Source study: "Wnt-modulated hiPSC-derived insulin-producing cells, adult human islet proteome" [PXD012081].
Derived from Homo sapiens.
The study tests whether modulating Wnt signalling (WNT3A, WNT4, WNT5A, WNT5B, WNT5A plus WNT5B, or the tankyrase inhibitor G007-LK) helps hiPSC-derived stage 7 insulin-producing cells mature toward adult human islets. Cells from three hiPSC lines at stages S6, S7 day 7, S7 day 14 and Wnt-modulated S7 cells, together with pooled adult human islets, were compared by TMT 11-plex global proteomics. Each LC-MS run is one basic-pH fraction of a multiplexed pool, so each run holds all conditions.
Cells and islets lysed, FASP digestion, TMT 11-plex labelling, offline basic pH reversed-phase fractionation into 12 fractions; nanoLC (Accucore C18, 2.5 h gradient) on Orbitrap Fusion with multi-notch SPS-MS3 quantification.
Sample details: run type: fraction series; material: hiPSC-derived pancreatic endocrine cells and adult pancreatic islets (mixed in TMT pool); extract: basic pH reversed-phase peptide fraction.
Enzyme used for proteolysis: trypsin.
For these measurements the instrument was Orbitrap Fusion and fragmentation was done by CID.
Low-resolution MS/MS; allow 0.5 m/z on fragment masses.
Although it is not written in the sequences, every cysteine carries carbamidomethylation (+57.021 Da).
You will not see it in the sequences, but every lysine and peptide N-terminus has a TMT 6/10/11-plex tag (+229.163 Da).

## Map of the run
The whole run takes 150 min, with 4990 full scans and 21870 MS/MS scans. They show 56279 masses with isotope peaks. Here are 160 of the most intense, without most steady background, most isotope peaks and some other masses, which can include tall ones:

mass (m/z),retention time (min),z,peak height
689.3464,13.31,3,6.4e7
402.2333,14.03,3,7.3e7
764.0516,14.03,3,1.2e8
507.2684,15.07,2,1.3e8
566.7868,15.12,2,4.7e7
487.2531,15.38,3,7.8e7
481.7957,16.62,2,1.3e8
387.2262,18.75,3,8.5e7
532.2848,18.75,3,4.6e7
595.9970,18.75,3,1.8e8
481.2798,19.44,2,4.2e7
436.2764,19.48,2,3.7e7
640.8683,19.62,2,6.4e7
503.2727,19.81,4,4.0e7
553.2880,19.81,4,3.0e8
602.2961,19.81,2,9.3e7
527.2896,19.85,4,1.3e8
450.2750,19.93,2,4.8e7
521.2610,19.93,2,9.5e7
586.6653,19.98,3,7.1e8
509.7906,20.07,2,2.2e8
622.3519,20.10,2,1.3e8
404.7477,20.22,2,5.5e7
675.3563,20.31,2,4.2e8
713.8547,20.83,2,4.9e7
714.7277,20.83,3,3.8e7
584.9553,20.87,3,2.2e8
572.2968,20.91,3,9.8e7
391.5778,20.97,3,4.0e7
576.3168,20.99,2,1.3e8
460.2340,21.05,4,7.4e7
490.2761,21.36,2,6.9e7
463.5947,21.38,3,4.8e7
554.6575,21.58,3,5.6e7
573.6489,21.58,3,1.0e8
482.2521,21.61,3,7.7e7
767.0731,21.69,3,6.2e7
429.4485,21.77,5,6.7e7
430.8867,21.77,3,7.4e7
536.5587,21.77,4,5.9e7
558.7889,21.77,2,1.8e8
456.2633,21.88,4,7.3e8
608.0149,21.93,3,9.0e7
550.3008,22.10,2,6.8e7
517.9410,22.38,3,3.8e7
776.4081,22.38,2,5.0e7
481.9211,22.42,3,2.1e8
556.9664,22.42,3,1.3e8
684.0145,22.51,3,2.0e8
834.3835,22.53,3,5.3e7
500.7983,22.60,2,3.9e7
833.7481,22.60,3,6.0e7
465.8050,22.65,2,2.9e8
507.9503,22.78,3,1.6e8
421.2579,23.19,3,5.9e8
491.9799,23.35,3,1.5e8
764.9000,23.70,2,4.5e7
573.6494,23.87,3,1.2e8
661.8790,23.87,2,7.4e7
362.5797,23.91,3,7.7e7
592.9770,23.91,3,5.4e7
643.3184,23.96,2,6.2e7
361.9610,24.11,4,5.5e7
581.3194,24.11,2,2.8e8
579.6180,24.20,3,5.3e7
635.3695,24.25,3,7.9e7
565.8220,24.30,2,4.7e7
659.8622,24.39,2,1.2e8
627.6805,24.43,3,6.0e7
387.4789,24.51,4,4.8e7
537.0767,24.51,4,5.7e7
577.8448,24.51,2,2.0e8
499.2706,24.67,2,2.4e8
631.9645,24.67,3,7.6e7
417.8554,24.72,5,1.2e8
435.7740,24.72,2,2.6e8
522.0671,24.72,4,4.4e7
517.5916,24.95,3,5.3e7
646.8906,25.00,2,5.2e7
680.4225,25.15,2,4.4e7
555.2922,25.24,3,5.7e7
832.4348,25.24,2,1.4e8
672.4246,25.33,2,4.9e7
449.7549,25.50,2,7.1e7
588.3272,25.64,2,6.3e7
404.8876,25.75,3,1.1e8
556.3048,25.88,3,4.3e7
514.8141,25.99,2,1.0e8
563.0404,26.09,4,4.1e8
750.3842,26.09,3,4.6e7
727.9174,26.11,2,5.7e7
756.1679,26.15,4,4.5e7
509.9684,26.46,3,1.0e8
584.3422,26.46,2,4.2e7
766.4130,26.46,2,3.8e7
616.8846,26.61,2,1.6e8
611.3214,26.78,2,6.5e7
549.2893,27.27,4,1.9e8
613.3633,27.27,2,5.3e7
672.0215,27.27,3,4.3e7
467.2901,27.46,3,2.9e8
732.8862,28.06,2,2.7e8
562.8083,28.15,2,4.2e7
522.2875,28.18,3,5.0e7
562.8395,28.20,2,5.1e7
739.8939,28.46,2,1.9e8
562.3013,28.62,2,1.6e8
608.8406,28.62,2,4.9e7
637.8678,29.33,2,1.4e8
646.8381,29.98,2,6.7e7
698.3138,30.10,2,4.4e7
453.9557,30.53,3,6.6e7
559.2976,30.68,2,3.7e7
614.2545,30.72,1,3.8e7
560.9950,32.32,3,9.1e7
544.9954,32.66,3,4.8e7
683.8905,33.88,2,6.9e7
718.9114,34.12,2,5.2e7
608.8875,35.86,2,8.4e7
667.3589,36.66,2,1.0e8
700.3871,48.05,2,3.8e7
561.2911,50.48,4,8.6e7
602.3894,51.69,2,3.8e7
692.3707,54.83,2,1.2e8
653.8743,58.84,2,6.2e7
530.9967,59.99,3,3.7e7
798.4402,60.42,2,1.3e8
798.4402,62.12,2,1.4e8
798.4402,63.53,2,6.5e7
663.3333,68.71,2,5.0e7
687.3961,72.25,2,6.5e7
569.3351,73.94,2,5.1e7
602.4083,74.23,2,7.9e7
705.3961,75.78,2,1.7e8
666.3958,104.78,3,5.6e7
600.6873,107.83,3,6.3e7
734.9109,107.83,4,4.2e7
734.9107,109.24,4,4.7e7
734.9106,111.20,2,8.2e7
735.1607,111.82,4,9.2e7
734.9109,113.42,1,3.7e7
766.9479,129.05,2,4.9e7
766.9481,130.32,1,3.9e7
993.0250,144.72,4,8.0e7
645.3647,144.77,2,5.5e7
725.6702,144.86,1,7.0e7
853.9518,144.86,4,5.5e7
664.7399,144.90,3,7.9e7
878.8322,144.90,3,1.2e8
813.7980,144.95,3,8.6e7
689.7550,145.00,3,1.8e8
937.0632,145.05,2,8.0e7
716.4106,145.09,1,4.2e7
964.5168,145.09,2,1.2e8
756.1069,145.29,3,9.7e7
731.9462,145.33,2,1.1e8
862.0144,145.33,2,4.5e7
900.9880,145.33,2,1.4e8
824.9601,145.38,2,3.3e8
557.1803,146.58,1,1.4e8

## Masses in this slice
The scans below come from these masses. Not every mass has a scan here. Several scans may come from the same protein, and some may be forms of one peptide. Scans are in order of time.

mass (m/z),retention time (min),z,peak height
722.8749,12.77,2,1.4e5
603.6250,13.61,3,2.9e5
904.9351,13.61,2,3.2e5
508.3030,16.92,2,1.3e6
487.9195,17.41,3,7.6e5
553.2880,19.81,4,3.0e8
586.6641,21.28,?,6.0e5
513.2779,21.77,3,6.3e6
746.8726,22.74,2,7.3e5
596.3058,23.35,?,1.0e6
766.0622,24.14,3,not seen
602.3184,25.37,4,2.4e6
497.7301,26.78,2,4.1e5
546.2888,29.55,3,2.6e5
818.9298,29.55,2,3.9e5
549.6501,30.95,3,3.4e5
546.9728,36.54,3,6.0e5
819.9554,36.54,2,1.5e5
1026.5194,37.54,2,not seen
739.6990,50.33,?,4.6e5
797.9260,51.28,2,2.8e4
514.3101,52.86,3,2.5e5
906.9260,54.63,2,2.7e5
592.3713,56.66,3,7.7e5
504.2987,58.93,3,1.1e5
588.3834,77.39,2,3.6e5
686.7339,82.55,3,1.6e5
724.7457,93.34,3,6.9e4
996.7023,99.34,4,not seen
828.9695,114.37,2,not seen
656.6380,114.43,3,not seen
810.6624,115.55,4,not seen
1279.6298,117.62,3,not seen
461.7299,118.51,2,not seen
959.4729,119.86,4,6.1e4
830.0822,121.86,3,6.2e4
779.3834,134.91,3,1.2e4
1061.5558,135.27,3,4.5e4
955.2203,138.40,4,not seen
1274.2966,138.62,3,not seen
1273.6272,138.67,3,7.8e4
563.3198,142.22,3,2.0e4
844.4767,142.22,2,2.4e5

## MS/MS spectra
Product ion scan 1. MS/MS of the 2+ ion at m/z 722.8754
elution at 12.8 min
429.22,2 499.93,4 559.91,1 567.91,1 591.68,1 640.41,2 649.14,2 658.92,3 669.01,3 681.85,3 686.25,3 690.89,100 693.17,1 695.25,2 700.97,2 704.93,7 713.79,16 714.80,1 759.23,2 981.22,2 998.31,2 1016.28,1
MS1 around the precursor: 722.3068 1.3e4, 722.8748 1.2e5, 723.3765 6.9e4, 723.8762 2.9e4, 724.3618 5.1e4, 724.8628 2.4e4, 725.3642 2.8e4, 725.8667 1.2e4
ID: AQAGEGVRPSPM[Oxidation]
Chance of being right: 75%
Other contenders: AQAGEGVRPSP[Oxidation]M - 15%; AQAGEGVRP[Oxidation]SPM - 5%
Source protein: Pyridoxal kinase (PDXK, O00764)
Assigned peaks, taking the likeliest candidate:
| m/z | ion |
|---|---|
| 669.01 | b5-NH3+ |
| 686.25 | b5+ |
| 713.79 | parent-H2O++ |

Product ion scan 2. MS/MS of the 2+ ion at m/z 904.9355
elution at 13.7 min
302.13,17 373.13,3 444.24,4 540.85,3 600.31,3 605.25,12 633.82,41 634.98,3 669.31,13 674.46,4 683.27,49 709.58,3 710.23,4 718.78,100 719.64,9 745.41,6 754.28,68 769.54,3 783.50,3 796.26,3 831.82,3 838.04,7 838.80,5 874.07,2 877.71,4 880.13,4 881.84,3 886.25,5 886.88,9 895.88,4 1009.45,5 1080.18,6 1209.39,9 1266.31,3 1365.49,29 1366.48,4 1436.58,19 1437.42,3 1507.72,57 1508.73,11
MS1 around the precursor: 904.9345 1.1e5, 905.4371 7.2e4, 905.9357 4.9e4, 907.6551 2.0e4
ID: HQQEQEAEGVAAPAD
Chance of being right: 99%
Other contenders: none
Source protein: Bcl-2 homologous antagonist/killer (BAK1, Q16611)
Assigned peaks:
| m/z | ion |
|---|---|
| 302.13 | y3+ |
| 373.13 | y4+ |
| 444.24 | y5+ |
| 600.31 | y7+ |
| 605.25 | b3-H2O+ |
| 633.82 | b9++ |
| 683.27 | b10++ |
| 718.78 | b11++ |
| 754.28 | b12++ |
| 880.13 | b5+ |
| 895.88 | parent-H2O++ |
| 1009.45 | b6+ |
| 1209.39 | b8+ |
| 1266.31 | b9+ |
| 1365.49 | b10+ |
| 1366.48 | b10+ isotope |
| 1436.58 | b11+ |
| 1437.42 | b11+ isotope |
| 1507.72 | b12+ |
| 1508.73 | b12+ isotope |

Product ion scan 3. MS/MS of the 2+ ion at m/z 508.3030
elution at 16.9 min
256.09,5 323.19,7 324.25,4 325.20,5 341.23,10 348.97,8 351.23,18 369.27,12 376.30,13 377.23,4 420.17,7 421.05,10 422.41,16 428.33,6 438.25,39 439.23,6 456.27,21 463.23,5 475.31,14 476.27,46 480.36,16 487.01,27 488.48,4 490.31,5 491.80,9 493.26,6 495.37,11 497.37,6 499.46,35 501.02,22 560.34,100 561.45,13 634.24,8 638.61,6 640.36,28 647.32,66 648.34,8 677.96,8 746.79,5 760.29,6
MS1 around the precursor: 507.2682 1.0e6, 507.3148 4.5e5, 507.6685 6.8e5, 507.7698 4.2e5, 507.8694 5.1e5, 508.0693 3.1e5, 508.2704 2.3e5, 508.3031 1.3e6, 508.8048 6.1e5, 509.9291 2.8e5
ID: no confident match

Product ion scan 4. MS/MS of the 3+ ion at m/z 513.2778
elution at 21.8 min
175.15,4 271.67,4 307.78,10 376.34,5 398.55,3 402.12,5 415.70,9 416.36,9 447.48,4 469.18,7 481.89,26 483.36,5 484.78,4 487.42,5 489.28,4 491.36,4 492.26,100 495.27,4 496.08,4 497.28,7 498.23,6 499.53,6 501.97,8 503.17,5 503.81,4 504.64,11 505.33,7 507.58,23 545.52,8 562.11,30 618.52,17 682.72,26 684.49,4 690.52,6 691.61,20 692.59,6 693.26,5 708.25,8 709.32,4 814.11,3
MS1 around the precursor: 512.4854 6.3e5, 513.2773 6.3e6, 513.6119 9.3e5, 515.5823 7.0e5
ID: IRDSEYEIQR
Chance of being right: 99%
Other contenders: none
Source protein: Centromere protein C (CENPC, Q03188)
Assigned peaks:
| m/z | ion |
|---|---|
| 175.15 | y1+ |
| 307.78 | b3++ |
| 415.70 | b5++ |
| 416.36 | y3+ |
| 497.28 | b6++ |
| 499.53 | b2+ |
| 507.58 | parent-H2O+++ |
| 545.52 | y4+ |
| 562.11 | b7++ |
| 618.52 | b8++ |
| 682.72 | b9++ |
| 684.49 | b4-NH3+ |
| 708.25 | y5+ |
| 709.32 | y5+ isotope |

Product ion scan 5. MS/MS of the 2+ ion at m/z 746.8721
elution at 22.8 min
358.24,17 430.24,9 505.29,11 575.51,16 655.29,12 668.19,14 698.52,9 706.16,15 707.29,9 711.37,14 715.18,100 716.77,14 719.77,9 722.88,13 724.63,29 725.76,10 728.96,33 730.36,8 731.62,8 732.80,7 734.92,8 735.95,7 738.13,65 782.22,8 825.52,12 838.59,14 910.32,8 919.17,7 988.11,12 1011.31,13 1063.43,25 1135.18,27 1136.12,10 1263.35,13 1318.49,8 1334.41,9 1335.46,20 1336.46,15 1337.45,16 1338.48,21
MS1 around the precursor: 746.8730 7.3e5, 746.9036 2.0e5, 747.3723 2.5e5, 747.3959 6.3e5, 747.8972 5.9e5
ID: QFYNQTYGSR
Chance of being right: 99%
Other contenders: none
Source protein: OTU domain-containing protein 4 (OTUD4, Q01804)
Assigned peaks:
| m/z | ion |
|---|---|
| 358.24 | b1+ |
| 505.29 | b2+ |
| 668.19 | b3+ |
| 711.37 | y6+ |
| 738.13 | parent-H2O++ |
| 782.22 | b4+ |
| 825.52 | y7+ |
| 910.32 | b5+ |
| 1011.31 | b6+ |
| 1318.49 | b9+ |

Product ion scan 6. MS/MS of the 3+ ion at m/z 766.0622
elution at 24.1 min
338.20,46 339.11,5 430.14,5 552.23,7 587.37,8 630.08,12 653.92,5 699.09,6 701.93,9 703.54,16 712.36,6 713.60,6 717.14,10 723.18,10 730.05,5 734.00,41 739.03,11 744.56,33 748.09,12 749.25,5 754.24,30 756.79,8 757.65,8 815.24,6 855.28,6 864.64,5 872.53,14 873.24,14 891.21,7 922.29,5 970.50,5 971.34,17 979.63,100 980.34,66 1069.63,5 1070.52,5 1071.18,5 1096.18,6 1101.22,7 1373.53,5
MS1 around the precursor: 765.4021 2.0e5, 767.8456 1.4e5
ID: KPSTSGQNFHSDVDYR
Chance of being right: 99%
Other contenders: none
Source protein: OTU domain-containing protein 4 (OTUD4, Q01804)
Assigned peaks:
| m/z | ion |
|---|---|
| 338.20 | y2+ |
| 552.23 | y4+ |
| 587.37 | b1+ |
| 630.08 | b8++ |
| 703.54 | b9++ |
| 754.24 | y6+ |
| 855.28 | y15++ |
| 872.53 | b4+ |
| 873.24 | b12++ or y7-H2O+ |
| 891.21 | y7+ |
| 971.34 | b14-H2O++ or b14-NH3++ |
| 979.63 | b14++ |

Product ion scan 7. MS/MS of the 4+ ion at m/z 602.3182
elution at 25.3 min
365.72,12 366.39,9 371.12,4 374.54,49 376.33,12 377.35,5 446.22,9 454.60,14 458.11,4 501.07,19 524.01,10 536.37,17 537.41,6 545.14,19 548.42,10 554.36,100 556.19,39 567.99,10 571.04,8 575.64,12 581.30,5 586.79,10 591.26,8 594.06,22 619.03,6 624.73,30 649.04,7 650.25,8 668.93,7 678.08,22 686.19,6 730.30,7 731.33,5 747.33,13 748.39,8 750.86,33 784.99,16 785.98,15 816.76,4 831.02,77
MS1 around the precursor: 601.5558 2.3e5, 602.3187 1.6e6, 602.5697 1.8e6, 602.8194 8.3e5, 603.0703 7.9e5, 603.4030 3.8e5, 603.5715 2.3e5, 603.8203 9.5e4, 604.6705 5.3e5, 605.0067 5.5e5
ID: IHSGEKPYECPNCK
Chance of being right: 99%
Other contenders: none
Source protein: Zinc finger E-box-binding homeobox 1 (ZEB1, P37275) (or a close relative)
Assigned peaks:
| m/z | ion |
|---|---|
| 374.54 | y4++ |
| 376.33 | y1+ |
| 536.37 | y2+ |
| 537.41 | y2+ isotope |
| 554.36 | b10+++ |
| 556.19 | b6++ |
| 649.04 | y8++ |
| 650.25 | y3+ |
| 686.19 | b8++ |
| 747.33 | y4+ |
| 748.39 | y4+ isotope |
| 750.86 | b9++ |

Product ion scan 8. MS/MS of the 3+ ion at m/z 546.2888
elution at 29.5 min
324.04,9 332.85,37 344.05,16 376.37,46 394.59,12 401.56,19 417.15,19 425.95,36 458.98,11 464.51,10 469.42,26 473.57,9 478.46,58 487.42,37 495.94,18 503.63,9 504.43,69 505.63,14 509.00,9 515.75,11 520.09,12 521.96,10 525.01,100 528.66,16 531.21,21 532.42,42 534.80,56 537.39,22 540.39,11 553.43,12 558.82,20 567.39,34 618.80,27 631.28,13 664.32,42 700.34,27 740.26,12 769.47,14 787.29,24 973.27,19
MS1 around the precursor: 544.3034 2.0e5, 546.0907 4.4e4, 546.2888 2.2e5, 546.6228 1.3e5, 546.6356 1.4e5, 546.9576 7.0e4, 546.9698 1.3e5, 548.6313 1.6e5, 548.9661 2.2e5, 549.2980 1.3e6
ID: SSGAPASWCQK
Chance of being right: 99%
Other contenders: none
Source protein: Probable ATP-dependent RNA helicase DHX40 (DHX40, Q8IX18)
Assigned peaks:
| m/z | ion |
|---|---|
| 332.85 | y3++ |
| 376.37 | y1+ |
| 394.59 | b7++ |
| 425.95 | y4++ |
| 469.42 | y5++ |
| 478.46 | b8-H2O++ |
| 487.42 | b8++ |
| 504.43 | y2+ |
| 505.63 | y2+ isotope |
| 532.42 | b4+ |
| 540.39 | parent-H2O+++ |
| 553.43 | y7++ |
| 567.39 | b9++ |
| 631.28 | b10++ |
| 664.32 | y3+ |
| 700.34 | b6+ |
| 787.29 | b7+ |
| 973.27 | b8+ |

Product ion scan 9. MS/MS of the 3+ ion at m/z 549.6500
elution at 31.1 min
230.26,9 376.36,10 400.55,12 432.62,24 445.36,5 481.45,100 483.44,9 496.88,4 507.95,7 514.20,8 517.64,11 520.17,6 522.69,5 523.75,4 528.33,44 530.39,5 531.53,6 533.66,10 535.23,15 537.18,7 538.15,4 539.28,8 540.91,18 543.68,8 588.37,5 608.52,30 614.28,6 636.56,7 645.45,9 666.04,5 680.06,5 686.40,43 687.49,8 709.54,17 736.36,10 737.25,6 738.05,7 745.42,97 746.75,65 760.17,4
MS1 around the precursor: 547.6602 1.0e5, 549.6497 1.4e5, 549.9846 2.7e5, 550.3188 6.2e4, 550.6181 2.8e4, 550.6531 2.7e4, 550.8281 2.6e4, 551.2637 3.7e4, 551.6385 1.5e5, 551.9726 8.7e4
ID: SDKGDFYK
Chance of being right: 99%
Other contenders: none
Source protein: Exocyst complex component 1 (EXOC1, Q9NV70)
Assigned peaks:
| m/z | ion |
|---|---|
| 376.36 | y1+ |
| 481.45 | b5++ |
| 539.28 | y2+ |
| 543.68 | parent-H2O+++ |
| 608.52 | y6++ |
| 636.56 | b7++ |
| 666.04 | y7++ |
| 686.40 | y3+ |
| 687.49 | y3+ isotope |

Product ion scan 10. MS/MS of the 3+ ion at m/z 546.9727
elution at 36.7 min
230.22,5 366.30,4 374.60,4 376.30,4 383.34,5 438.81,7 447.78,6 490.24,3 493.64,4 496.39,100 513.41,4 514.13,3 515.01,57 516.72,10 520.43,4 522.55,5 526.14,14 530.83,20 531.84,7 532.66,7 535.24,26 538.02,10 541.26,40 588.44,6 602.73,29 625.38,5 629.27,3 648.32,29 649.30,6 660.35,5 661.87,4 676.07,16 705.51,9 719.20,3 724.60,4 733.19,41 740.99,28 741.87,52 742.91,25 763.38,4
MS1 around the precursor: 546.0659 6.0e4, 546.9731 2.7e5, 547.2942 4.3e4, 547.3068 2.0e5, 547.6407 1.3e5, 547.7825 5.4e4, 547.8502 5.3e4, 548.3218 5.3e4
ID: CKEDVIFNR
Chance of being right: 99%
Other contenders: none
Source protein: Sulfotransferase 1E1 (SULT1E1, P49888)
Assigned peaks:
| m/z | ion |
|---|---|
| 496.39 | b4++ |
| 541.26 | parent-H2O+++ |
| 602.73 | b6++ |
| 625.38 | y8++ |
| 648.32 | y5+ |
| 649.30 | y5+ isotope |
| 676.07 | b7++ |
| 733.19 | b8++ |
| 763.38 | y6+ |

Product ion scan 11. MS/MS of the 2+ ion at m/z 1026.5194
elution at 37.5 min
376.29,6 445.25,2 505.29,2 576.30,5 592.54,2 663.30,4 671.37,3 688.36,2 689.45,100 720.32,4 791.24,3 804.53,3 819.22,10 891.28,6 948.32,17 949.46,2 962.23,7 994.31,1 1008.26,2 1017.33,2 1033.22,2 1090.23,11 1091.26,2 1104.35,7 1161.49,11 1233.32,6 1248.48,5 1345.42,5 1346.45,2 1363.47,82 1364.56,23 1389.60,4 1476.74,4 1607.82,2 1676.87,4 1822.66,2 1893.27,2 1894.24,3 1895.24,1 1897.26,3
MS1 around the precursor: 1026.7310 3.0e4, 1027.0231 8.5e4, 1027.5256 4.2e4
ID: SQMSGVEAAASDPSEK
Chance of being right: 99%
Other contenders: none
Source protein: FK506-binding protein 15 (FKBP15, Q5T1M5)
Assigned peaks:
| m/z | ion |
|---|---|
| 376.29 | y1+ |
| 445.25 | b2+ |
| 505.29 | y2+ |
| 576.30 | b3+ |
| 663.30 | b4+ |
| 671.37 | y4-H2O+ |
| 689.45 | y4+ |
| 720.32 | b5+ |
| 791.24 | a6+ |
| 819.22 | b6+ |
| 891.28 | y6+ |
| 948.32 | b7+ |
| 949.46 | b7+ isotope |
| 962.23 | y7+ |
| 1017.33 | parent-H2O++ |
| 1090.23 | b9+ |
| 1091.26 | b9+ isotope |
| 1104.35 | y9+ |
| 1161.49 | b10+ |
| 1233.32 | y10+ |
| 1248.48 | b11+ |
| 1345.42 | b12-H2O+ |
| 1363.47 | b12+ |
| 1364.56 | b12+ isotope |
| 1389.60 | y12+ |
| 1476.74 | y13+ |
| 1607.82 | y14+ |
| 1676.87 | b15+ |

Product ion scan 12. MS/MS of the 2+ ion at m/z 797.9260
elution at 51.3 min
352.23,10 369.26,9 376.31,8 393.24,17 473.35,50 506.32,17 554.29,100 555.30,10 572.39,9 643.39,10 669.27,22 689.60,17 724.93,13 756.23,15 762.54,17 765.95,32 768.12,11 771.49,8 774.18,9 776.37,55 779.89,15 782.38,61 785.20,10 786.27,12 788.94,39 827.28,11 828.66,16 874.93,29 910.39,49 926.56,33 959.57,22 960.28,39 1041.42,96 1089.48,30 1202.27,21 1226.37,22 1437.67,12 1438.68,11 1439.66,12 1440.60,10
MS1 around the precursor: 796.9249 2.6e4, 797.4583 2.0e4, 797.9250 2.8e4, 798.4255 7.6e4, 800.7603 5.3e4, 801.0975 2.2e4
ID: YLYSAVDGQPPR
Chance of being right: 99%
Other contenders: none
Source protein: Chondroitin sulfate synthase 1 (CHSY1, Q86X52)
Assigned peaks:
| m/z | ion |
|---|---|
| 352.23 | y3-NH3+ |
| 369.26 | y3+ |
| 393.24 | b1+ |
| 506.32 | b2+ |
| 554.29 | y5+ |
| 555.30 | y5+ isotope |
| 669.27 | y6+ or b3+ |
| 756.23 | b4+ |
| 768.12 | y7+ |
| 788.94 | parent-H2O++ |
| 827.28 | b5+ |
| 926.56 | y9+ or b6+ |
| 1041.42 | b7+ |
| 1089.48 | y10+ |
| 1226.37 | b9+ |

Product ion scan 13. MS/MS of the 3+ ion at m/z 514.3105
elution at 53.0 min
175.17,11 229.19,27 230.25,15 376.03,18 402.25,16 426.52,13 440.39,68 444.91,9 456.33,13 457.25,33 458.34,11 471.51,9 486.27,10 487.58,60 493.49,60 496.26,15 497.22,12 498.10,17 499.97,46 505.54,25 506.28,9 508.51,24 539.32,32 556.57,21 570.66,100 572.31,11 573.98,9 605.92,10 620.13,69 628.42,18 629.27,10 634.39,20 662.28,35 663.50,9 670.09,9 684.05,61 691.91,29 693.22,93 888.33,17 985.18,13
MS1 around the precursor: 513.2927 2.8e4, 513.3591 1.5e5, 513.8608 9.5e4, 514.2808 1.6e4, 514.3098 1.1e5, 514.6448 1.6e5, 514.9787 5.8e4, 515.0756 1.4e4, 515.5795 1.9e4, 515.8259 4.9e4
ID: ARVPPEFLVQR
Chance of being right: 99%
Other contenders: none
Source protein: Mannosyl-oligosaccharide glucosidase (MOGS, Q13724)
Assigned peaks:
| m/z | ion |
|---|---|
| 175.17 | y1+ |
| 229.19 | b2++ |
| 376.03 | b5++ |
| 402.25 | y3+ |
| 440.39 | b6++ |
| 444.91 | y7++ |
| 457.25 | b2+ |
| 458.34 | b2+ isotope |
| 493.49 | y8++ |
| 508.51 | parent-H2O+++ |
| 539.32 | b3-NH3+ |
| 570.66 | b8++ |
| 620.13 | b9++ |
| 662.28 | y5+ |
| 684.05 | b10++ |
| 888.33 | y7+ |

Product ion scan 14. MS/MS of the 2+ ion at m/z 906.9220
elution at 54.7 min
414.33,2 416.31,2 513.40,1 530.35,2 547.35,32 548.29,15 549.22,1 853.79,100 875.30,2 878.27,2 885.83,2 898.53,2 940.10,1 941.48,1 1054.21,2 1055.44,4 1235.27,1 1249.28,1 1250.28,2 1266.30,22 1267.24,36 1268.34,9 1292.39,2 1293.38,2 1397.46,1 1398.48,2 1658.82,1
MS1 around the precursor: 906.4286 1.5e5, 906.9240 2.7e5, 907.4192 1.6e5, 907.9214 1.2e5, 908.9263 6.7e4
ID: WYCSNNPDPQFR
Chance of being right: 90%
Other contenders: none
Source protein: MORC family CW-type zinc finger protein 3 (MORC3, Q14149)
Assigned peaks:
| m/z | ion |
|---|---|
| 530.35 | y4-NH3+ |
| 547.35 | y4+ |
| 548.29 | y4+ isotope |
| 1054.21 | b6+ |
| 1266.30 | b8+ |

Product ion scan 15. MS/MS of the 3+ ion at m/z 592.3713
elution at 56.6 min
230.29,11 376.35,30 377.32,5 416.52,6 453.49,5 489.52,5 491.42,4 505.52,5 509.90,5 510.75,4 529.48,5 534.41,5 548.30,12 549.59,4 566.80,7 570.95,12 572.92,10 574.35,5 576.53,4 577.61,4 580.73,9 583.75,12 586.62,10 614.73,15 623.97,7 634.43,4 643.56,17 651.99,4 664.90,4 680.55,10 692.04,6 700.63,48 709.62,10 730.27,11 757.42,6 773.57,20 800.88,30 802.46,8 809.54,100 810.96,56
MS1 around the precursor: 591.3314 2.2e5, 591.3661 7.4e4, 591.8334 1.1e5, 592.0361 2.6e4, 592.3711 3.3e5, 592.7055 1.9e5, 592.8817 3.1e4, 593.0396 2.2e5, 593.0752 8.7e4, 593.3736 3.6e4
ID: SVLNNLKGDK
Chance of being right: 99%
Other contenders: none
Source protein: General transcription factor IIE subunit 1 (GTF2E1, P29083)
Assigned peaks:
| m/z | ion |
|---|---|
| 376.35 | y1+ |
| 377.32 | y1+ isotope |
| 453.49 | y4++ |
| 491.42 | y2+ |
| 509.90 | y5++ |
| 529.48 | b3+ |
| 548.30 | y3+ |
| 586.62 | parent-H2O+++ |
| 614.73 | b7++ |
| 623.97 | y7++ |
| 643.56 | b4+ |
| 680.55 | y8++ |
| 700.63 | b9++ |
| 730.27 | y9++ |
| 757.42 | b5+ |

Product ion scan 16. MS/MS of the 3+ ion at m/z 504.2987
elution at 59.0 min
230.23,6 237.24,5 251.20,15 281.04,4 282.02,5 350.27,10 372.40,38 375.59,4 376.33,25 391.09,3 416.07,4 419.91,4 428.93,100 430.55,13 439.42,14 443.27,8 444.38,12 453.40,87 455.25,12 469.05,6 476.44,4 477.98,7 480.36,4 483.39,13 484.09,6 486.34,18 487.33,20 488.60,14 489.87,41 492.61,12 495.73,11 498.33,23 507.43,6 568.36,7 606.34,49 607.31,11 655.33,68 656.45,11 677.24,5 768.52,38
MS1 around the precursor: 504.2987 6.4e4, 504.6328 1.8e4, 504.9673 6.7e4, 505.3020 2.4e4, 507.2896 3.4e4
ID: NVPN[Deamidated]LHVMK
Chance of being right: 85%
Other contenders: N[Deamidated]VPNLHVMK - 15%
Source protein: Small ribosomal subunit protein eS10 (RPS10, P46783) (or a close relative)
Assigned peaks, taking the likeliest candidate:
| m/z | ion |
|---|---|
| 372.40 | y4++ |
| 376.33 | y1+ |
| 428.93 | y5++ |
| 443.27 | b2+ |
| 444.38 | b6-H2O++ |
| 453.40 | b6++ |
| 486.34 | y6++ |
| 498.33 | parent-H2O+++ |
| 507.43 | y2+ |
| 568.36 | b8++ |
| 606.34 | y3+ |
| 607.31 | y3+ isotope |
| 655.33 | b4+ |
| 656.45 | b4+ isotope |
| 768.52 | b5+ |

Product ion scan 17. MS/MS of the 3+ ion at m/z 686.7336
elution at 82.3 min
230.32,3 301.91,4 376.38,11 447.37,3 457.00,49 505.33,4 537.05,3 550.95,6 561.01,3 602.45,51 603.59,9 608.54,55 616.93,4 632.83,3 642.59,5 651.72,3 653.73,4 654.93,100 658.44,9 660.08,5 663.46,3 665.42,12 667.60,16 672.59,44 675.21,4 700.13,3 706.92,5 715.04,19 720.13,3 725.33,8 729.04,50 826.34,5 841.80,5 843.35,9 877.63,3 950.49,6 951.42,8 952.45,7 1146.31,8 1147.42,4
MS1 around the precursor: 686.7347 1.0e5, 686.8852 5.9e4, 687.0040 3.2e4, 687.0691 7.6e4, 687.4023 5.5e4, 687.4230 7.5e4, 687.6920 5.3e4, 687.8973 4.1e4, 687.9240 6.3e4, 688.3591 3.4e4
ID: KLPDGMDQLPEK
Chance of being right: 99%
Other contenders: none
Source protein: MORC family CW-type zinc finger protein 3 (MORC3, Q14149)
Assigned peaks:
| m/z | ion |
|---|---|
| 376.38 | y1+ |
| 457.00 | b4++ |
| 505.33 | y2+ |
| 550.95 | b6++ |
| 602.45 | y3+ |
| 603.59 | y3+ isotope |
| 608.54 | b7++ |
| 672.59 | b8++ |
| 715.04 | y4+ |
| 729.04 | b9++ |
| 826.34 | y5-NH3+ |
| 841.80 | b11++ |
| 843.35 | y5+ |
| 951.42 | b5-H2O+ |
| 1146.31 | y8+ |
| 1147.42 | y8+ isotope |

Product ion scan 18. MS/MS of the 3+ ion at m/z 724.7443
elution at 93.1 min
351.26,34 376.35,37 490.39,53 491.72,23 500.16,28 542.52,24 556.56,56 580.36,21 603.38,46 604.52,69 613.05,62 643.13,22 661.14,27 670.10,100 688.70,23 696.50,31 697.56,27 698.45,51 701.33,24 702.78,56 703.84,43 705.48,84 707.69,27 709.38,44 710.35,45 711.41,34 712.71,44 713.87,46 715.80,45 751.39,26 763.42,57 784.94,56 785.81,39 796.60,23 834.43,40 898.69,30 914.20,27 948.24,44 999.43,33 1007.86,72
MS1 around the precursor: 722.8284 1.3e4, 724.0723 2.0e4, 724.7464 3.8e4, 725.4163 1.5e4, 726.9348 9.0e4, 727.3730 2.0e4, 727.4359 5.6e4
ID: EARDPSLLINACLNK
Chance of being right: 99%
Other contenders: none
Source protein: WD repeat-containing protein 13 (WDR13, Q9H1Z4)
Assigned peaks:
| m/z | ion |
|---|---|
| 351.26 | b4++ |
| 376.35 | y1+ |
| 490.39 | y2+ |
| 500.16 | b7++ |
| 556.56 | b8++ |
| 603.38 | y3+ |
| 613.05 | b9++ |
| 661.14 | b10-H2O++ |
| 670.10 | b10++ |
| 701.33 | b4+ |
| 705.48 | b11++ |
| 763.42 | y4+ |
| 834.43 | y5+ |
| 898.69 | y14-H2O++ or b14++ |

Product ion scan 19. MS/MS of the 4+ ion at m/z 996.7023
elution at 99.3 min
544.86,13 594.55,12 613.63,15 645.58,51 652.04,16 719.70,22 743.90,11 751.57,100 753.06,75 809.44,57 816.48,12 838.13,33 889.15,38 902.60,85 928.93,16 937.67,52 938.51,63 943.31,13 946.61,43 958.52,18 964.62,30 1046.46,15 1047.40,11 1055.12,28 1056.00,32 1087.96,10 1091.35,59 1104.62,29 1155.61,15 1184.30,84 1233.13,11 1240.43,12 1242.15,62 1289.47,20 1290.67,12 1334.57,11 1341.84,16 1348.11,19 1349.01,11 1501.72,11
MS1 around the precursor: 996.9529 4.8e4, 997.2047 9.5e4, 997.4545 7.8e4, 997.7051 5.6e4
ID: IEHTYTGGVDSDLGEAMSDCDPDGPLM[Oxidation]CHTTK
Chance of being right: 90%
Other contenders: none
Source protein: 116 kDa U5 small nuclear ribonucleoprotein component (EFTUD2, Q15029)
Assigned peaks:
| m/z | ion |
|---|---|
| 544.86 | b8++ |
| 594.55 | b9++ |
| 645.58 | y9++ |
| 652.04 | b10++ |
| 751.57 | y11++ |
| 753.06 | b12++ |
| 809.44 | b13++ |
| 838.13 | b14++ |
| 889.15 | y13++ |
| 902.60 | b15++ |
| 928.93 | b16-H2O++ |
| 937.67 | b16++ |
| 946.61 | y14++ or a6+ |
| 1091.35 | y17++ |
| 1104.62 | b19++ |
| 1155.61 | y18++ |
| 1184.30 | y19++ |
| 1233.13 | b21-H2O++ |
| 1240.43 | y20++ |
| 1242.15 | b21++ |
| 1341.84 | y22++ |
| 1348.11 | b23++ |
| 1501.72 | y11+ |

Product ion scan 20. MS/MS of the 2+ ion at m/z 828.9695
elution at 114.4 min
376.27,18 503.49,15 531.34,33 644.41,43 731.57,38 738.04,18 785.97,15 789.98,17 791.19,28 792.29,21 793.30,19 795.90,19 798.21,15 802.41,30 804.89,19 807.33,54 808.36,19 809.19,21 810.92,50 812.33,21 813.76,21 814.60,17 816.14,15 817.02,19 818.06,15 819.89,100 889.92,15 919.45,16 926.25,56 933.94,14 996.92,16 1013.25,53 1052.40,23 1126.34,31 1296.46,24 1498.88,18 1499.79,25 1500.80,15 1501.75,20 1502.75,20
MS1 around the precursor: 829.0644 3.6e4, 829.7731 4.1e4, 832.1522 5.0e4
ID: MGLLSPSGIGGVSPR
Chance of being right: 90%
Other contenders: none
Source protein: Protein Smaug homolog 2 (SAMD4B, Q5PRF9)
Assigned peaks:
| m/z | ion |
|---|---|
| 531.34 | b3+ |
| 644.41 | b4+ |
| 819.89 | parent-H2O++ |
| 926.25 | y10+ |
| 1013.25 | y11+ |
| 1126.34 | y12+ |
| 1296.46 | y14+ |

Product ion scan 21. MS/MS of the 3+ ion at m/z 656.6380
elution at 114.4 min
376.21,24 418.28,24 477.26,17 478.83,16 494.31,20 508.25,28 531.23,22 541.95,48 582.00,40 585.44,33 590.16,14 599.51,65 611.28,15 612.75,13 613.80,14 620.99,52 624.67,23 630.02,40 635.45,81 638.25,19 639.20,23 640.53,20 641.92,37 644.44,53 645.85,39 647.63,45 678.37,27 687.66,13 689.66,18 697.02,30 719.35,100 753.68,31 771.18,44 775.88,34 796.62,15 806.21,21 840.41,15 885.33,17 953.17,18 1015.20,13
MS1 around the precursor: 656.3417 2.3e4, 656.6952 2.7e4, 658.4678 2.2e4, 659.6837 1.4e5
ID: AYM[Oxidation]CPFM[Oxidation]QFIEGGR
Chance of being right: 99%
Other contenders: none
Source protein: Protein transport protein Sec24C (SEC24C, P53992) (or a close relative)
Assigned peaks:
| m/z | ion |
|---|---|
| 418.28 | y4+ |
| 477.26 | y8++ |
| 531.23 | y5+ |
| 582.00 | b7++ |
| 599.51 | y10++ |
| 611.28 | b3+ |
| 645.85 | b8++ |
| 678.37 | y6+ |
| 719.35 | b9++ |
| 771.18 | b4+ |
| 775.88 | b10++ |
| 806.21 | y7+ |
| 840.41 | b11++ or a5+ |

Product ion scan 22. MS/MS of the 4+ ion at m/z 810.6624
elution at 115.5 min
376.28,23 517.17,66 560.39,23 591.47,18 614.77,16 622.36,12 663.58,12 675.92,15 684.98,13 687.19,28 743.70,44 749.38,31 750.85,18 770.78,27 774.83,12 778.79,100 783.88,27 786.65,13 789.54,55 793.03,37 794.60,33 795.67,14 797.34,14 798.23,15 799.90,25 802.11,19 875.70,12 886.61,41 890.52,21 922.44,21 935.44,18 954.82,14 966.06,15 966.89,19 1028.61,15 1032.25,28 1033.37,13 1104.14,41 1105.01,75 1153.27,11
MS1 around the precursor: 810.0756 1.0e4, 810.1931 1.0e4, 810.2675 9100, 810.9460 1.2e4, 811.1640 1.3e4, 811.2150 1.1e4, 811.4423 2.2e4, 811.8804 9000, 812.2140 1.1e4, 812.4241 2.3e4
ID: AYHEQLTVAEITNACFEPANQM[Oxidation]VK picked at isotope +1
Chance of being right: 65%
Other contenders: AYHEQLTVAEITNACFEPAN[Deamidated]QM[Oxidation]VK - 5%
Source protein: Tubulin alpha-1C chain (TUBA1C, Q9BQE3), if the peptide is right
Assigned peaks, taking the likeliest candidate:
| m/z | ion |
|---|---|
| 376.28 | y1+ |
| 622.36 | y3+ |
| 935.44 | y6+ |
| 966.06 | b15++ |
| 1104.14 | b17++ |

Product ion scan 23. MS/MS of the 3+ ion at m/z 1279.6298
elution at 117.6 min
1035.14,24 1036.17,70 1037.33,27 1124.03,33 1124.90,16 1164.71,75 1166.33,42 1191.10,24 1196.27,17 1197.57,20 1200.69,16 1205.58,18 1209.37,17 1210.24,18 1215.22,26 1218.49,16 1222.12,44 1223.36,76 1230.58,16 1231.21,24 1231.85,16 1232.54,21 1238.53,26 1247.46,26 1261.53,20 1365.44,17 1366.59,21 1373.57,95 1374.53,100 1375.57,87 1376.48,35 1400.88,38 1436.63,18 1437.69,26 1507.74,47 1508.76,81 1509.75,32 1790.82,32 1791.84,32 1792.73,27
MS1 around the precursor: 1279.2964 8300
ID: HQQEQEAEGVAAPADPEMVTLPLQPSSTM[Oxidation]GQVGR picked at isotope +3
Chance of being right: 40%
Other contenders: M[Oxidation]SSKQATSPFACAADGEDAMTQDLTSREK - 10%; HQQEQEAEGVAAPADPEMVTLPLQP[Oxidation]SSTMGQVGR picked at isotope +3 - 10%
Source protein: Bcl-2 homologous antagonist/killer (BAK1, Q16611), if the peptide is right
Assigned peaks, taking the likeliest candidate:
| m/z | ion |
|---|---|
| 1124.03 | b19++ |
| 1209.37 | b8+ |
| 1222.12 | b21-H2O++ |
| 1231.21 | b21++ |
| 1238.53 | a9+ |
| 1365.44 | b10+ |
| 1373.57 | y13+ |
| 1374.53 | y13+ isotope |
| 1436.63 | b11+ |
| 1507.74 | b12+ |
| 1790.82 | b15+ |
| 1791.84 | b15+ isotope |

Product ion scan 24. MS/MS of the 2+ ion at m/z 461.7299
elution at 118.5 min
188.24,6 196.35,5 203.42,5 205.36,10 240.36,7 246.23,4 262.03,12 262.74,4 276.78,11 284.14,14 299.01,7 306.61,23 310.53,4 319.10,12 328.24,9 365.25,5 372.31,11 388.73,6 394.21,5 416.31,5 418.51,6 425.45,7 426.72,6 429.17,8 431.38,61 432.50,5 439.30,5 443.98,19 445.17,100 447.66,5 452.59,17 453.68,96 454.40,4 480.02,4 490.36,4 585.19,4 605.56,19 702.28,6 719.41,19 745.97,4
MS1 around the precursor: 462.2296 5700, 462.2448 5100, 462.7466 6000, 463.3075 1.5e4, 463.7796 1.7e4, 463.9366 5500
ID: unknown

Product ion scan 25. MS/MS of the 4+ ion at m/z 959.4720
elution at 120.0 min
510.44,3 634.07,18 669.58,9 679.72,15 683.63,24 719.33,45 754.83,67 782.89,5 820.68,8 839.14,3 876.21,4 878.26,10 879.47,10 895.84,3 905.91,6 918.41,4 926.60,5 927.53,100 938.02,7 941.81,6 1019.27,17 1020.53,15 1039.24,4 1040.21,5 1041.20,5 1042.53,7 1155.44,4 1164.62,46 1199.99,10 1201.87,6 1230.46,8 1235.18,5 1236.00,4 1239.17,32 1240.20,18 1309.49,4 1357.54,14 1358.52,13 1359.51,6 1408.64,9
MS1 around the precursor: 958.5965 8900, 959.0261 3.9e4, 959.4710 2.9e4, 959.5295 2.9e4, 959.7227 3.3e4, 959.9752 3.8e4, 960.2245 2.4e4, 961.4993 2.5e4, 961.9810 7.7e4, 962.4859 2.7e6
ID: HQQEQEAEGVAAPADPEM[Oxidation]VTLPLQPSSTMGQVGR picked at isotope +1
Chance of being right: 35%
Other contenders: HQQEQEAEGVAAPADP[Oxidation]EMVTLPLQPSSTMGQVGR picked at isotope +1 - 5%
Source protein: Bcl-2 homologous antagonist/killer (BAK1, Q16611), if the peptide is right
Assigned peaks, taking the likeliest candidate:
| m/z | ion |
|---|---|
| 510.44 | y10++ |
| 634.07 | b9++ |
| 679.72 | y13++ |
| 683.63 | b10++ |
| 719.33 | b11++ |
| 754.83 | b12++ |
| 895.84 | b15++ |
| 1019.27 | y10+ |
| 1199.99 | y23++ |
| 1230.46 | b21-H2O++ or b21-NH3++ |
| 1235.18 | y24++ |
| 1239.17 | b21++ |
| 1357.54 | y13+ |
| 1358.52 | y13+ isotope |
| 1408.64 | b24++ or a11+ |

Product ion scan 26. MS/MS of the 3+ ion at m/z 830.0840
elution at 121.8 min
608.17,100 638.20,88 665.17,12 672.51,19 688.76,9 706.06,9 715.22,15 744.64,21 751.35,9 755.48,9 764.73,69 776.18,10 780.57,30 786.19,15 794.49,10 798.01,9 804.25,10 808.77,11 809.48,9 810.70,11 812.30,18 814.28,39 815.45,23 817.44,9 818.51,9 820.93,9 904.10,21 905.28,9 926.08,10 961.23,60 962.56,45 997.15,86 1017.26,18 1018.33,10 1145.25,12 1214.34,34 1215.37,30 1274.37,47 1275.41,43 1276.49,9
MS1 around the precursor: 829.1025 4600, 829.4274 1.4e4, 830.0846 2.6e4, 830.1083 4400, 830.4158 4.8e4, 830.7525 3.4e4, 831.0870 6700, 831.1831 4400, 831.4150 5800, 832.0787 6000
ID: QDGTLCLQEPGVFPQEVADR
Chance of being right: 90%
Other contenders: none
Source protein: Protein zyg-11 homolog B (ZYG11B, Q9C0D3)
Assigned peaks:
| m/z | ion |
|---|---|
| 608.17 | y11++ |
| 672.51 | y12++ |
| 764.73 | b12++ |
| 814.28 | y7+ |
| 815.45 | y7+ isotope |
| 904.10 | b6+ |
| 905.28 | b6+ isotope |
| 961.23 | y8+ |
| 1017.26 | b7+ |
| 1018.33 | b7+ isotope |
| 1145.25 | b8+ |
| 1214.34 | y11+ |
| 1215.37 | y11+ isotope |
| 1274.37 | b9+ |
| 1275.41 | b9+ isotope |

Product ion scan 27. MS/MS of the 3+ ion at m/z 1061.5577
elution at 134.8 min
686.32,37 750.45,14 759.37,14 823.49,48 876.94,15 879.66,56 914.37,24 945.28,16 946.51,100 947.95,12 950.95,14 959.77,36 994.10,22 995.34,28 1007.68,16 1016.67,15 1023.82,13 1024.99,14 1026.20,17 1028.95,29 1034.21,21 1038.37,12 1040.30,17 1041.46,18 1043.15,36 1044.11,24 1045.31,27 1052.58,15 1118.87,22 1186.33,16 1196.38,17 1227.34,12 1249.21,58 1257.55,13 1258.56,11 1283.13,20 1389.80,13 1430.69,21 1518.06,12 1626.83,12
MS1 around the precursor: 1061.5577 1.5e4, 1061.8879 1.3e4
ID: VTQQPGPSGDSFPVSLESGHPVSWTK
Chance of being right: 90%
Other contenders: none
Source protein: Methionine--tRNA ligase, mitochondrial (MARS2, Q96GW9)
Assigned peaks:
| m/z | ion |
|---|---|
| 686.32 | b4+ |
| 750.45 | y4+ |
| 823.49 | b6-NH3+ |
| 876.94 | y14++ |
| 914.37 | b16++ |
| 946.51 | y6+ |
| 950.95 | y15++ |
| 994.10 | y16++ |
| 1041.46 | b19-H2O++ |
| 1118.87 | b20++ |
| 1196.38 | b10+ |
| 1249.21 | y22++ |
| 1430.69 | b12+ |
| 1626.83 | b14+ |

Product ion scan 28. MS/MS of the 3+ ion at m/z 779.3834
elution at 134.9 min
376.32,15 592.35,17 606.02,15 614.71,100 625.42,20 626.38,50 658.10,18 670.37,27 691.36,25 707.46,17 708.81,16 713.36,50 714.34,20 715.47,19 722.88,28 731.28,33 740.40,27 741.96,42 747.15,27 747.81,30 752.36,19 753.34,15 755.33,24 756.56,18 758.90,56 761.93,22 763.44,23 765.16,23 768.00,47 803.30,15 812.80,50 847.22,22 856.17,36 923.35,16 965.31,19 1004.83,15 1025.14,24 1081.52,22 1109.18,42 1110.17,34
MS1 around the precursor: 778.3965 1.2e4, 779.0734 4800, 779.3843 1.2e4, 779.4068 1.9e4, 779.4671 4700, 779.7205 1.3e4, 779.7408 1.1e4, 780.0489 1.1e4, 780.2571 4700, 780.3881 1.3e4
ID: M[Oxidation]VESCLGSPCWASPQLLR
Chance of being right: 90%
Other contenders: none
Source protein: Ribosomal biogenesis protein LAS1L (LAS1L, Q9Y4W2)
Assigned peaks:
| m/z | ion |
|---|---|
| 614.71 | y10++ |
| 626.38 | y5+ |
| 658.10 | y11++ |
| 713.36 | y6+ |
| 714.34 | y6+ isotope |
| 768.00 | b11-H2O++ |
| 803.30 | b12-H2O++ |
| 812.80 | b12++ |
| 856.17 | b13++ |
| 965.31 | b6+ |
| 1025.14 | b16++ |
| 1081.52 | b17++ or a8+ |

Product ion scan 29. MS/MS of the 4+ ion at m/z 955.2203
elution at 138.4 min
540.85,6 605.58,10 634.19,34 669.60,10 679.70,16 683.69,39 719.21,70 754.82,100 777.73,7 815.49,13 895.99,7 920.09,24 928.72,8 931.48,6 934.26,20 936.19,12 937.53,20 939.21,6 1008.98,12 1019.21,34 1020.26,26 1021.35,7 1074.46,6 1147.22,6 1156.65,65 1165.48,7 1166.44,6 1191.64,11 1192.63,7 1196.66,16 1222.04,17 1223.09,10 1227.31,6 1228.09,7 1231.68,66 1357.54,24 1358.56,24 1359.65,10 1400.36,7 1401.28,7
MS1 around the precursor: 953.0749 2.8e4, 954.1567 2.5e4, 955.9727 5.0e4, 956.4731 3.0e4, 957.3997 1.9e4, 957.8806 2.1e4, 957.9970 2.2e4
Compared with scan 2, this peptide measures about 2009.00 Da heavier. Recurring here: that scan's b9++, b10++ and b11++.
ID: HQQEQEAEGVAAPADPEMVTLPLQPSSTMGQVGR
Chance of being right: 90%
Other contenders: none
Source protein: Bcl-2 homologous antagonist/killer (BAK1, Q16611)
Assigned peaks:
| m/z | ion |
|---|---|
| 540.85 | b7++ |
| 605.58 | b8++ |
| 634.19 | b9++ |
| 679.70 | y13++ |
| 683.69 | b10++ |
| 719.21 | b11++ |
| 754.82 | b12++ |
| 895.99 | b15++ |
| 1008.98 | b17++ |
| 1019.21 | y10+ |
| 1020.26 | y10+ isotope |
| 1074.46 | b18++ |
| 1147.22 | y22-H2O++ |
| 1165.48 | b20-H2O++ |
| 1191.64 | y23++ or b8-H2O+ |
| 1222.04 | b21-H2O++ |
| 1227.31 | y24++ |
| 1357.54 | y13+ |
| 1358.56 | y13+ isotope |
| 1400.36 | b24++ |

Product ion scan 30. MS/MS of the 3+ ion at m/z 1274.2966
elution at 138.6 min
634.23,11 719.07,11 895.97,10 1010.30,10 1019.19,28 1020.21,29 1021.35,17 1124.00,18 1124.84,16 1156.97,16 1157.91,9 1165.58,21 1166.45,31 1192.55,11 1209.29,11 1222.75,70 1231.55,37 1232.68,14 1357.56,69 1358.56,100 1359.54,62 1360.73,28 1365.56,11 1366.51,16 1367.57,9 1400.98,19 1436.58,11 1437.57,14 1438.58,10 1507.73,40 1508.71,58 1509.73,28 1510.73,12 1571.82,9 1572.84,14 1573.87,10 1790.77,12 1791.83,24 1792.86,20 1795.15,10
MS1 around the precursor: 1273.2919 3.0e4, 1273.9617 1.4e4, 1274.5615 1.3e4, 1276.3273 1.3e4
ID: HQQEQEAEGVAAPADPEMVTLPLQPSSTMGQVGR picked at isotope +3
Chance of being right: 65%
Other contenders: HQQEQEAEGVAAPADPEMVTLPLQ[Deamidated]PSSTMGQVGR picked at isotope +2 - 5%
Source protein: Bcl-2 homologous antagonist/killer (BAK1, Q16611), if the peptide is right
Assigned peaks, taking the likeliest candidate:
| m/z | ion |
|---|---|
| 634.23 | b9++ |
| 719.07 | b11++ |
| 895.97 | b15++ |
| 1019.19 | y10+ |
| 1124.00 | b19++ |
| 1165.58 | b20-H2O++ |
| 1192.55 | b8-NH3+ |
| 1209.29 | b8+ |
| 1231.55 | b21++ |
| 1357.56 | y13+ |
| 1365.56 | b10+ |
| 1436.58 | b11+ |
| 1507.73 | b12+ |
| 1571.82 | y15+ |
| 1790.77 | b15+ |

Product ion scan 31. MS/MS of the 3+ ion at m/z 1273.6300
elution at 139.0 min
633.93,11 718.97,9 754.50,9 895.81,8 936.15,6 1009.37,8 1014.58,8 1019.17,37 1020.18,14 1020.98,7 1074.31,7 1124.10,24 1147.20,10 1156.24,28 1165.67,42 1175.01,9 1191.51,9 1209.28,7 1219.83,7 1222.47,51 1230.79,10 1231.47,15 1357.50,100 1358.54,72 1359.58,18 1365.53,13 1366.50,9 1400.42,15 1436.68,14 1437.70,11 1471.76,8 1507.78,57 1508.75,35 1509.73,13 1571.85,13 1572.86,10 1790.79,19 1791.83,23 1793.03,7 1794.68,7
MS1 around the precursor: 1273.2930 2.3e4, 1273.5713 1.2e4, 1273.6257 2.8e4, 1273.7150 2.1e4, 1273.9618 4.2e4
ID: HQQEQEAEGVAAPADPEMVTLPLQPSSTMGQVGR picked at isotope +1
Chance of being right: 90%
Other contenders: none
Source protein: Bcl-2 homologous antagonist/killer (BAK1, Q16611)
Assigned peaks:
| m/z | ion |
|---|---|
| 633.93 | b9++ |
| 718.97 | b11++ |
| 754.50 | b12++ |
| 895.81 | b15++ |
| 1009.37 | b6+ |
| 1014.58 | y19++ |
| 1019.17 | y10+ |
| 1020.18 | y10+ isotope |
| 1074.31 | b18++ |
| 1124.10 | b19++ |
| 1147.20 | y22-H2O++ or y11+ |
| 1156.24 | y22++ |
| 1165.67 | b20-H2O++ |
| 1175.01 | b20++ |
| 1191.51 | y23++ or b8-H2O+ |
| 1209.28 | b8+ |
| 1222.47 | b21-H2O++ or b21-NH3++ |
| 1231.47 | b21++ |
| 1357.50 | y13+ |
| 1358.54 | y13+ isotope |
| 1365.53 | b10+ |
| 1366.50 | b10+ isotope |
| 1400.42 | b24++ |
| 1436.68 | b11+ |
| 1437.70 | b11+ isotope |
| 1507.78 | b12+ |
| 1508.75 | b12+ isotope |
| 1571.85 | y15+ |
| 1572.86 | y15+ isotope |
| 1790.79 | b15+ |
| 1791.83 | b15+ isotope |

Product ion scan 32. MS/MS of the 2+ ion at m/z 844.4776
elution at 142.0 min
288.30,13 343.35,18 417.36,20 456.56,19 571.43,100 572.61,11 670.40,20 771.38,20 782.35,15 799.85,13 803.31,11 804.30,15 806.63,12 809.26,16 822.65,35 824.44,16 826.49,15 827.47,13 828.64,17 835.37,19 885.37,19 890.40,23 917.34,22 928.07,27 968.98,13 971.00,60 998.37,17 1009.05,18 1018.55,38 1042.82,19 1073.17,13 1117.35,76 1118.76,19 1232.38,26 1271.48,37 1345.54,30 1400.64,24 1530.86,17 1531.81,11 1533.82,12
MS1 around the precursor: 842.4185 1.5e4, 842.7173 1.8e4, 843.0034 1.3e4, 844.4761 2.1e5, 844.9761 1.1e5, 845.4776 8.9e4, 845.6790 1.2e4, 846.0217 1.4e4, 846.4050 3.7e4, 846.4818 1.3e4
ID: LLDVTGGLGTDELR
Chance of being right: 99%
Other contenders: none
Source protein: Ribosomal biogenesis protein LAS1L (LAS1L, Q9Y4W2)
Assigned peaks:
| m/z | ion |
|---|---|
| 288.30 | y2+ |
| 343.35 | b1+ |
| 417.36 | y3+ |
| 571.43 | b3+ |
| 572.61 | b3+ isotope |
| 670.40 | b4+ |
| 771.38 | b5+ |
| 803.31 | y7+ |
| 828.64 | b6+ |
| 835.37 | parent-H2O++ |
| 885.37 | b7+ |
| 917.34 | y9+ |
| 998.37 | b8+ |
| 1018.55 | y10+ |
| 1117.35 | y11+ |
| 1232.38 | y12+ |
| 1271.48 | b11+ |
| 1345.54 | y13+ |
| 1400.64 | b12+ |

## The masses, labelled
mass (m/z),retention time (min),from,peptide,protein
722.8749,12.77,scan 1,AQAGEGVRPSPM[Oxidation] (site uncertain),PDXK
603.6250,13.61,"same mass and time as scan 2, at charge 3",HQQEQEAEGVAAPAD,BAK1
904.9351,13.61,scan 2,HQQEQEAEGVAAPAD,BAK1
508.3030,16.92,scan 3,no label,-
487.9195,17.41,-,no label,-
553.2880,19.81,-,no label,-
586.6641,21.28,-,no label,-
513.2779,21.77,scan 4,IRDSEYEIQR,CENPC
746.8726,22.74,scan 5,QFYNQTYGSR,OTUD4
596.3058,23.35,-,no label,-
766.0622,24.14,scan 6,KPSTSGQNFHSDVDYR,OTUD4
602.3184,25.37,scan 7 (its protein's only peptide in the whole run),IHSGEKPYECPNCK,ZEB1 (or a close relative) (rests on one peptide)
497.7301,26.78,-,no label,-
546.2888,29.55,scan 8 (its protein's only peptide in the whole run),SSGAPASWCQK,DHX40 (rests on one peptide)
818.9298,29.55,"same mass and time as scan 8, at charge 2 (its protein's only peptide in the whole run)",SSGAPASWCQK,DHX40 (rests on one peptide)
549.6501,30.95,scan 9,SDKGDFYK,EXOC1
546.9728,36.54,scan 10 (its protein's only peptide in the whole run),CKEDVIFNR,SULT1E1 (rests on one peptide)
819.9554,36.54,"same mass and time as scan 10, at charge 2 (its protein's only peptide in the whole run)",CKEDVIFNR,SULT1E1 (rests on one peptide)
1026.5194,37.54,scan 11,SQMSGVEAAASDPSEK,FKBP15
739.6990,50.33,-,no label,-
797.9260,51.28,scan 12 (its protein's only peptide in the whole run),YLYSAVDGQPPR,CHSY1 (rests on one peptide)
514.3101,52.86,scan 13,ARVPPEFLVQR,MOGS
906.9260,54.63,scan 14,WYCSNNPDPQFR,MORC3
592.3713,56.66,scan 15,SVLNNLKGDK,GTF2E1
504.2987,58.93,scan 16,NVPN[Deamidated]LHVMK (site uncertain),RPS10 (or a close relative)
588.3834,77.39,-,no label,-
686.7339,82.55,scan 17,KLPDGMDQLPEK,MORC3
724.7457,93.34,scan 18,EARDPSLLINACLNK,WDR13
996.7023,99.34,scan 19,IEHTYTGGVDSDLGEAMSDCDPDGPLM[Oxidation]CHTTK,EFTUD2
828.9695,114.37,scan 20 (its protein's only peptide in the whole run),MGLLSPSGIGGVSPR,SAMD4B (rests on one peptide)
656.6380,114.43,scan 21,AYM[Oxidation]CPFM[Oxidation]QFIEGGR,SEC24C (or a close relative)
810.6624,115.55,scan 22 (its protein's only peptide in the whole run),AYHEQLTVAEITNACFEPANQM[Oxidation]VK picked at isotope +1 (uncertain),"TUBA1C, if the peptide is right (rests on one peptide)"
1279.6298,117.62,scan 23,HQQEQEAEGVAAPADPEMVTLPLQPSSTM[Oxidation]GQVGR picked at isotope +3 (only a guess),"BAK1, if the peptide is right"
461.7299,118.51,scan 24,no label,-
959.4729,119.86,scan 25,HQQEQEAEGVAAPADPEM[Oxidation]VTLPLQPSSTMGQVGR picked at isotope +1 (only a guess),"BAK1, if the peptide is right"
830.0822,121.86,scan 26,QDGTLCLQEPGVFPQEVADR,ZYG11B
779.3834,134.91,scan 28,M[Oxidation]VESCLGSPCWASPQLLR,LAS1L
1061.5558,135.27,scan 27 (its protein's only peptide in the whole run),VTQQPGPSGDSFPVSLESGHPVSWTK,MARS2 (rests on one peptide)
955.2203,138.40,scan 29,HQQEQEAEGVAAPADPEMVTLPLQPSSTMGQVGR,BAK1
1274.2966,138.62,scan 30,HQQEQEAEGVAAPADPEMVTLPLQPSSTMGQVGR picked at isotope +3 (uncertain),"BAK1, if the peptide is right"
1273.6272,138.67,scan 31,HQQEQEAEGVAAPADPEMVTLPLQPSSTMGQVGR picked at isotope +1,BAK1
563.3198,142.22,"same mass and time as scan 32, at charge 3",LLDVTGGLGTDELR,LAS1L
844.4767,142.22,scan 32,LLDVTGGLGTDELR,LAS1L

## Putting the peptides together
- Scans 2, 29 and 31: 2 peptides of Bcl-2 homologous antagonist/killer (BAK1, Q16611). These scans cover residues 43-76 of its 211 residues. Scans 23, 25 and 30 may belong here too.
- Scans 5 and 6: 2 peptides of OTU domain-containing protein 4 (OTUD4, Q01804). These scans cover residues 347-362 and 1041-1050 of its 1114 residues.
- Scans 14 and 17: 2 peptides of MORC family CW-type zinc finger protein 3 (MORC3, Q14149). These scans cover residues 421-444 of its 939 residues.
- Scans 28 and 32: 2 peptides of Ribosomal biogenesis protein LAS1L (LAS1L, Q9Y4W2). These scans cover residues 99-112 and 465-482 of its 734 residues.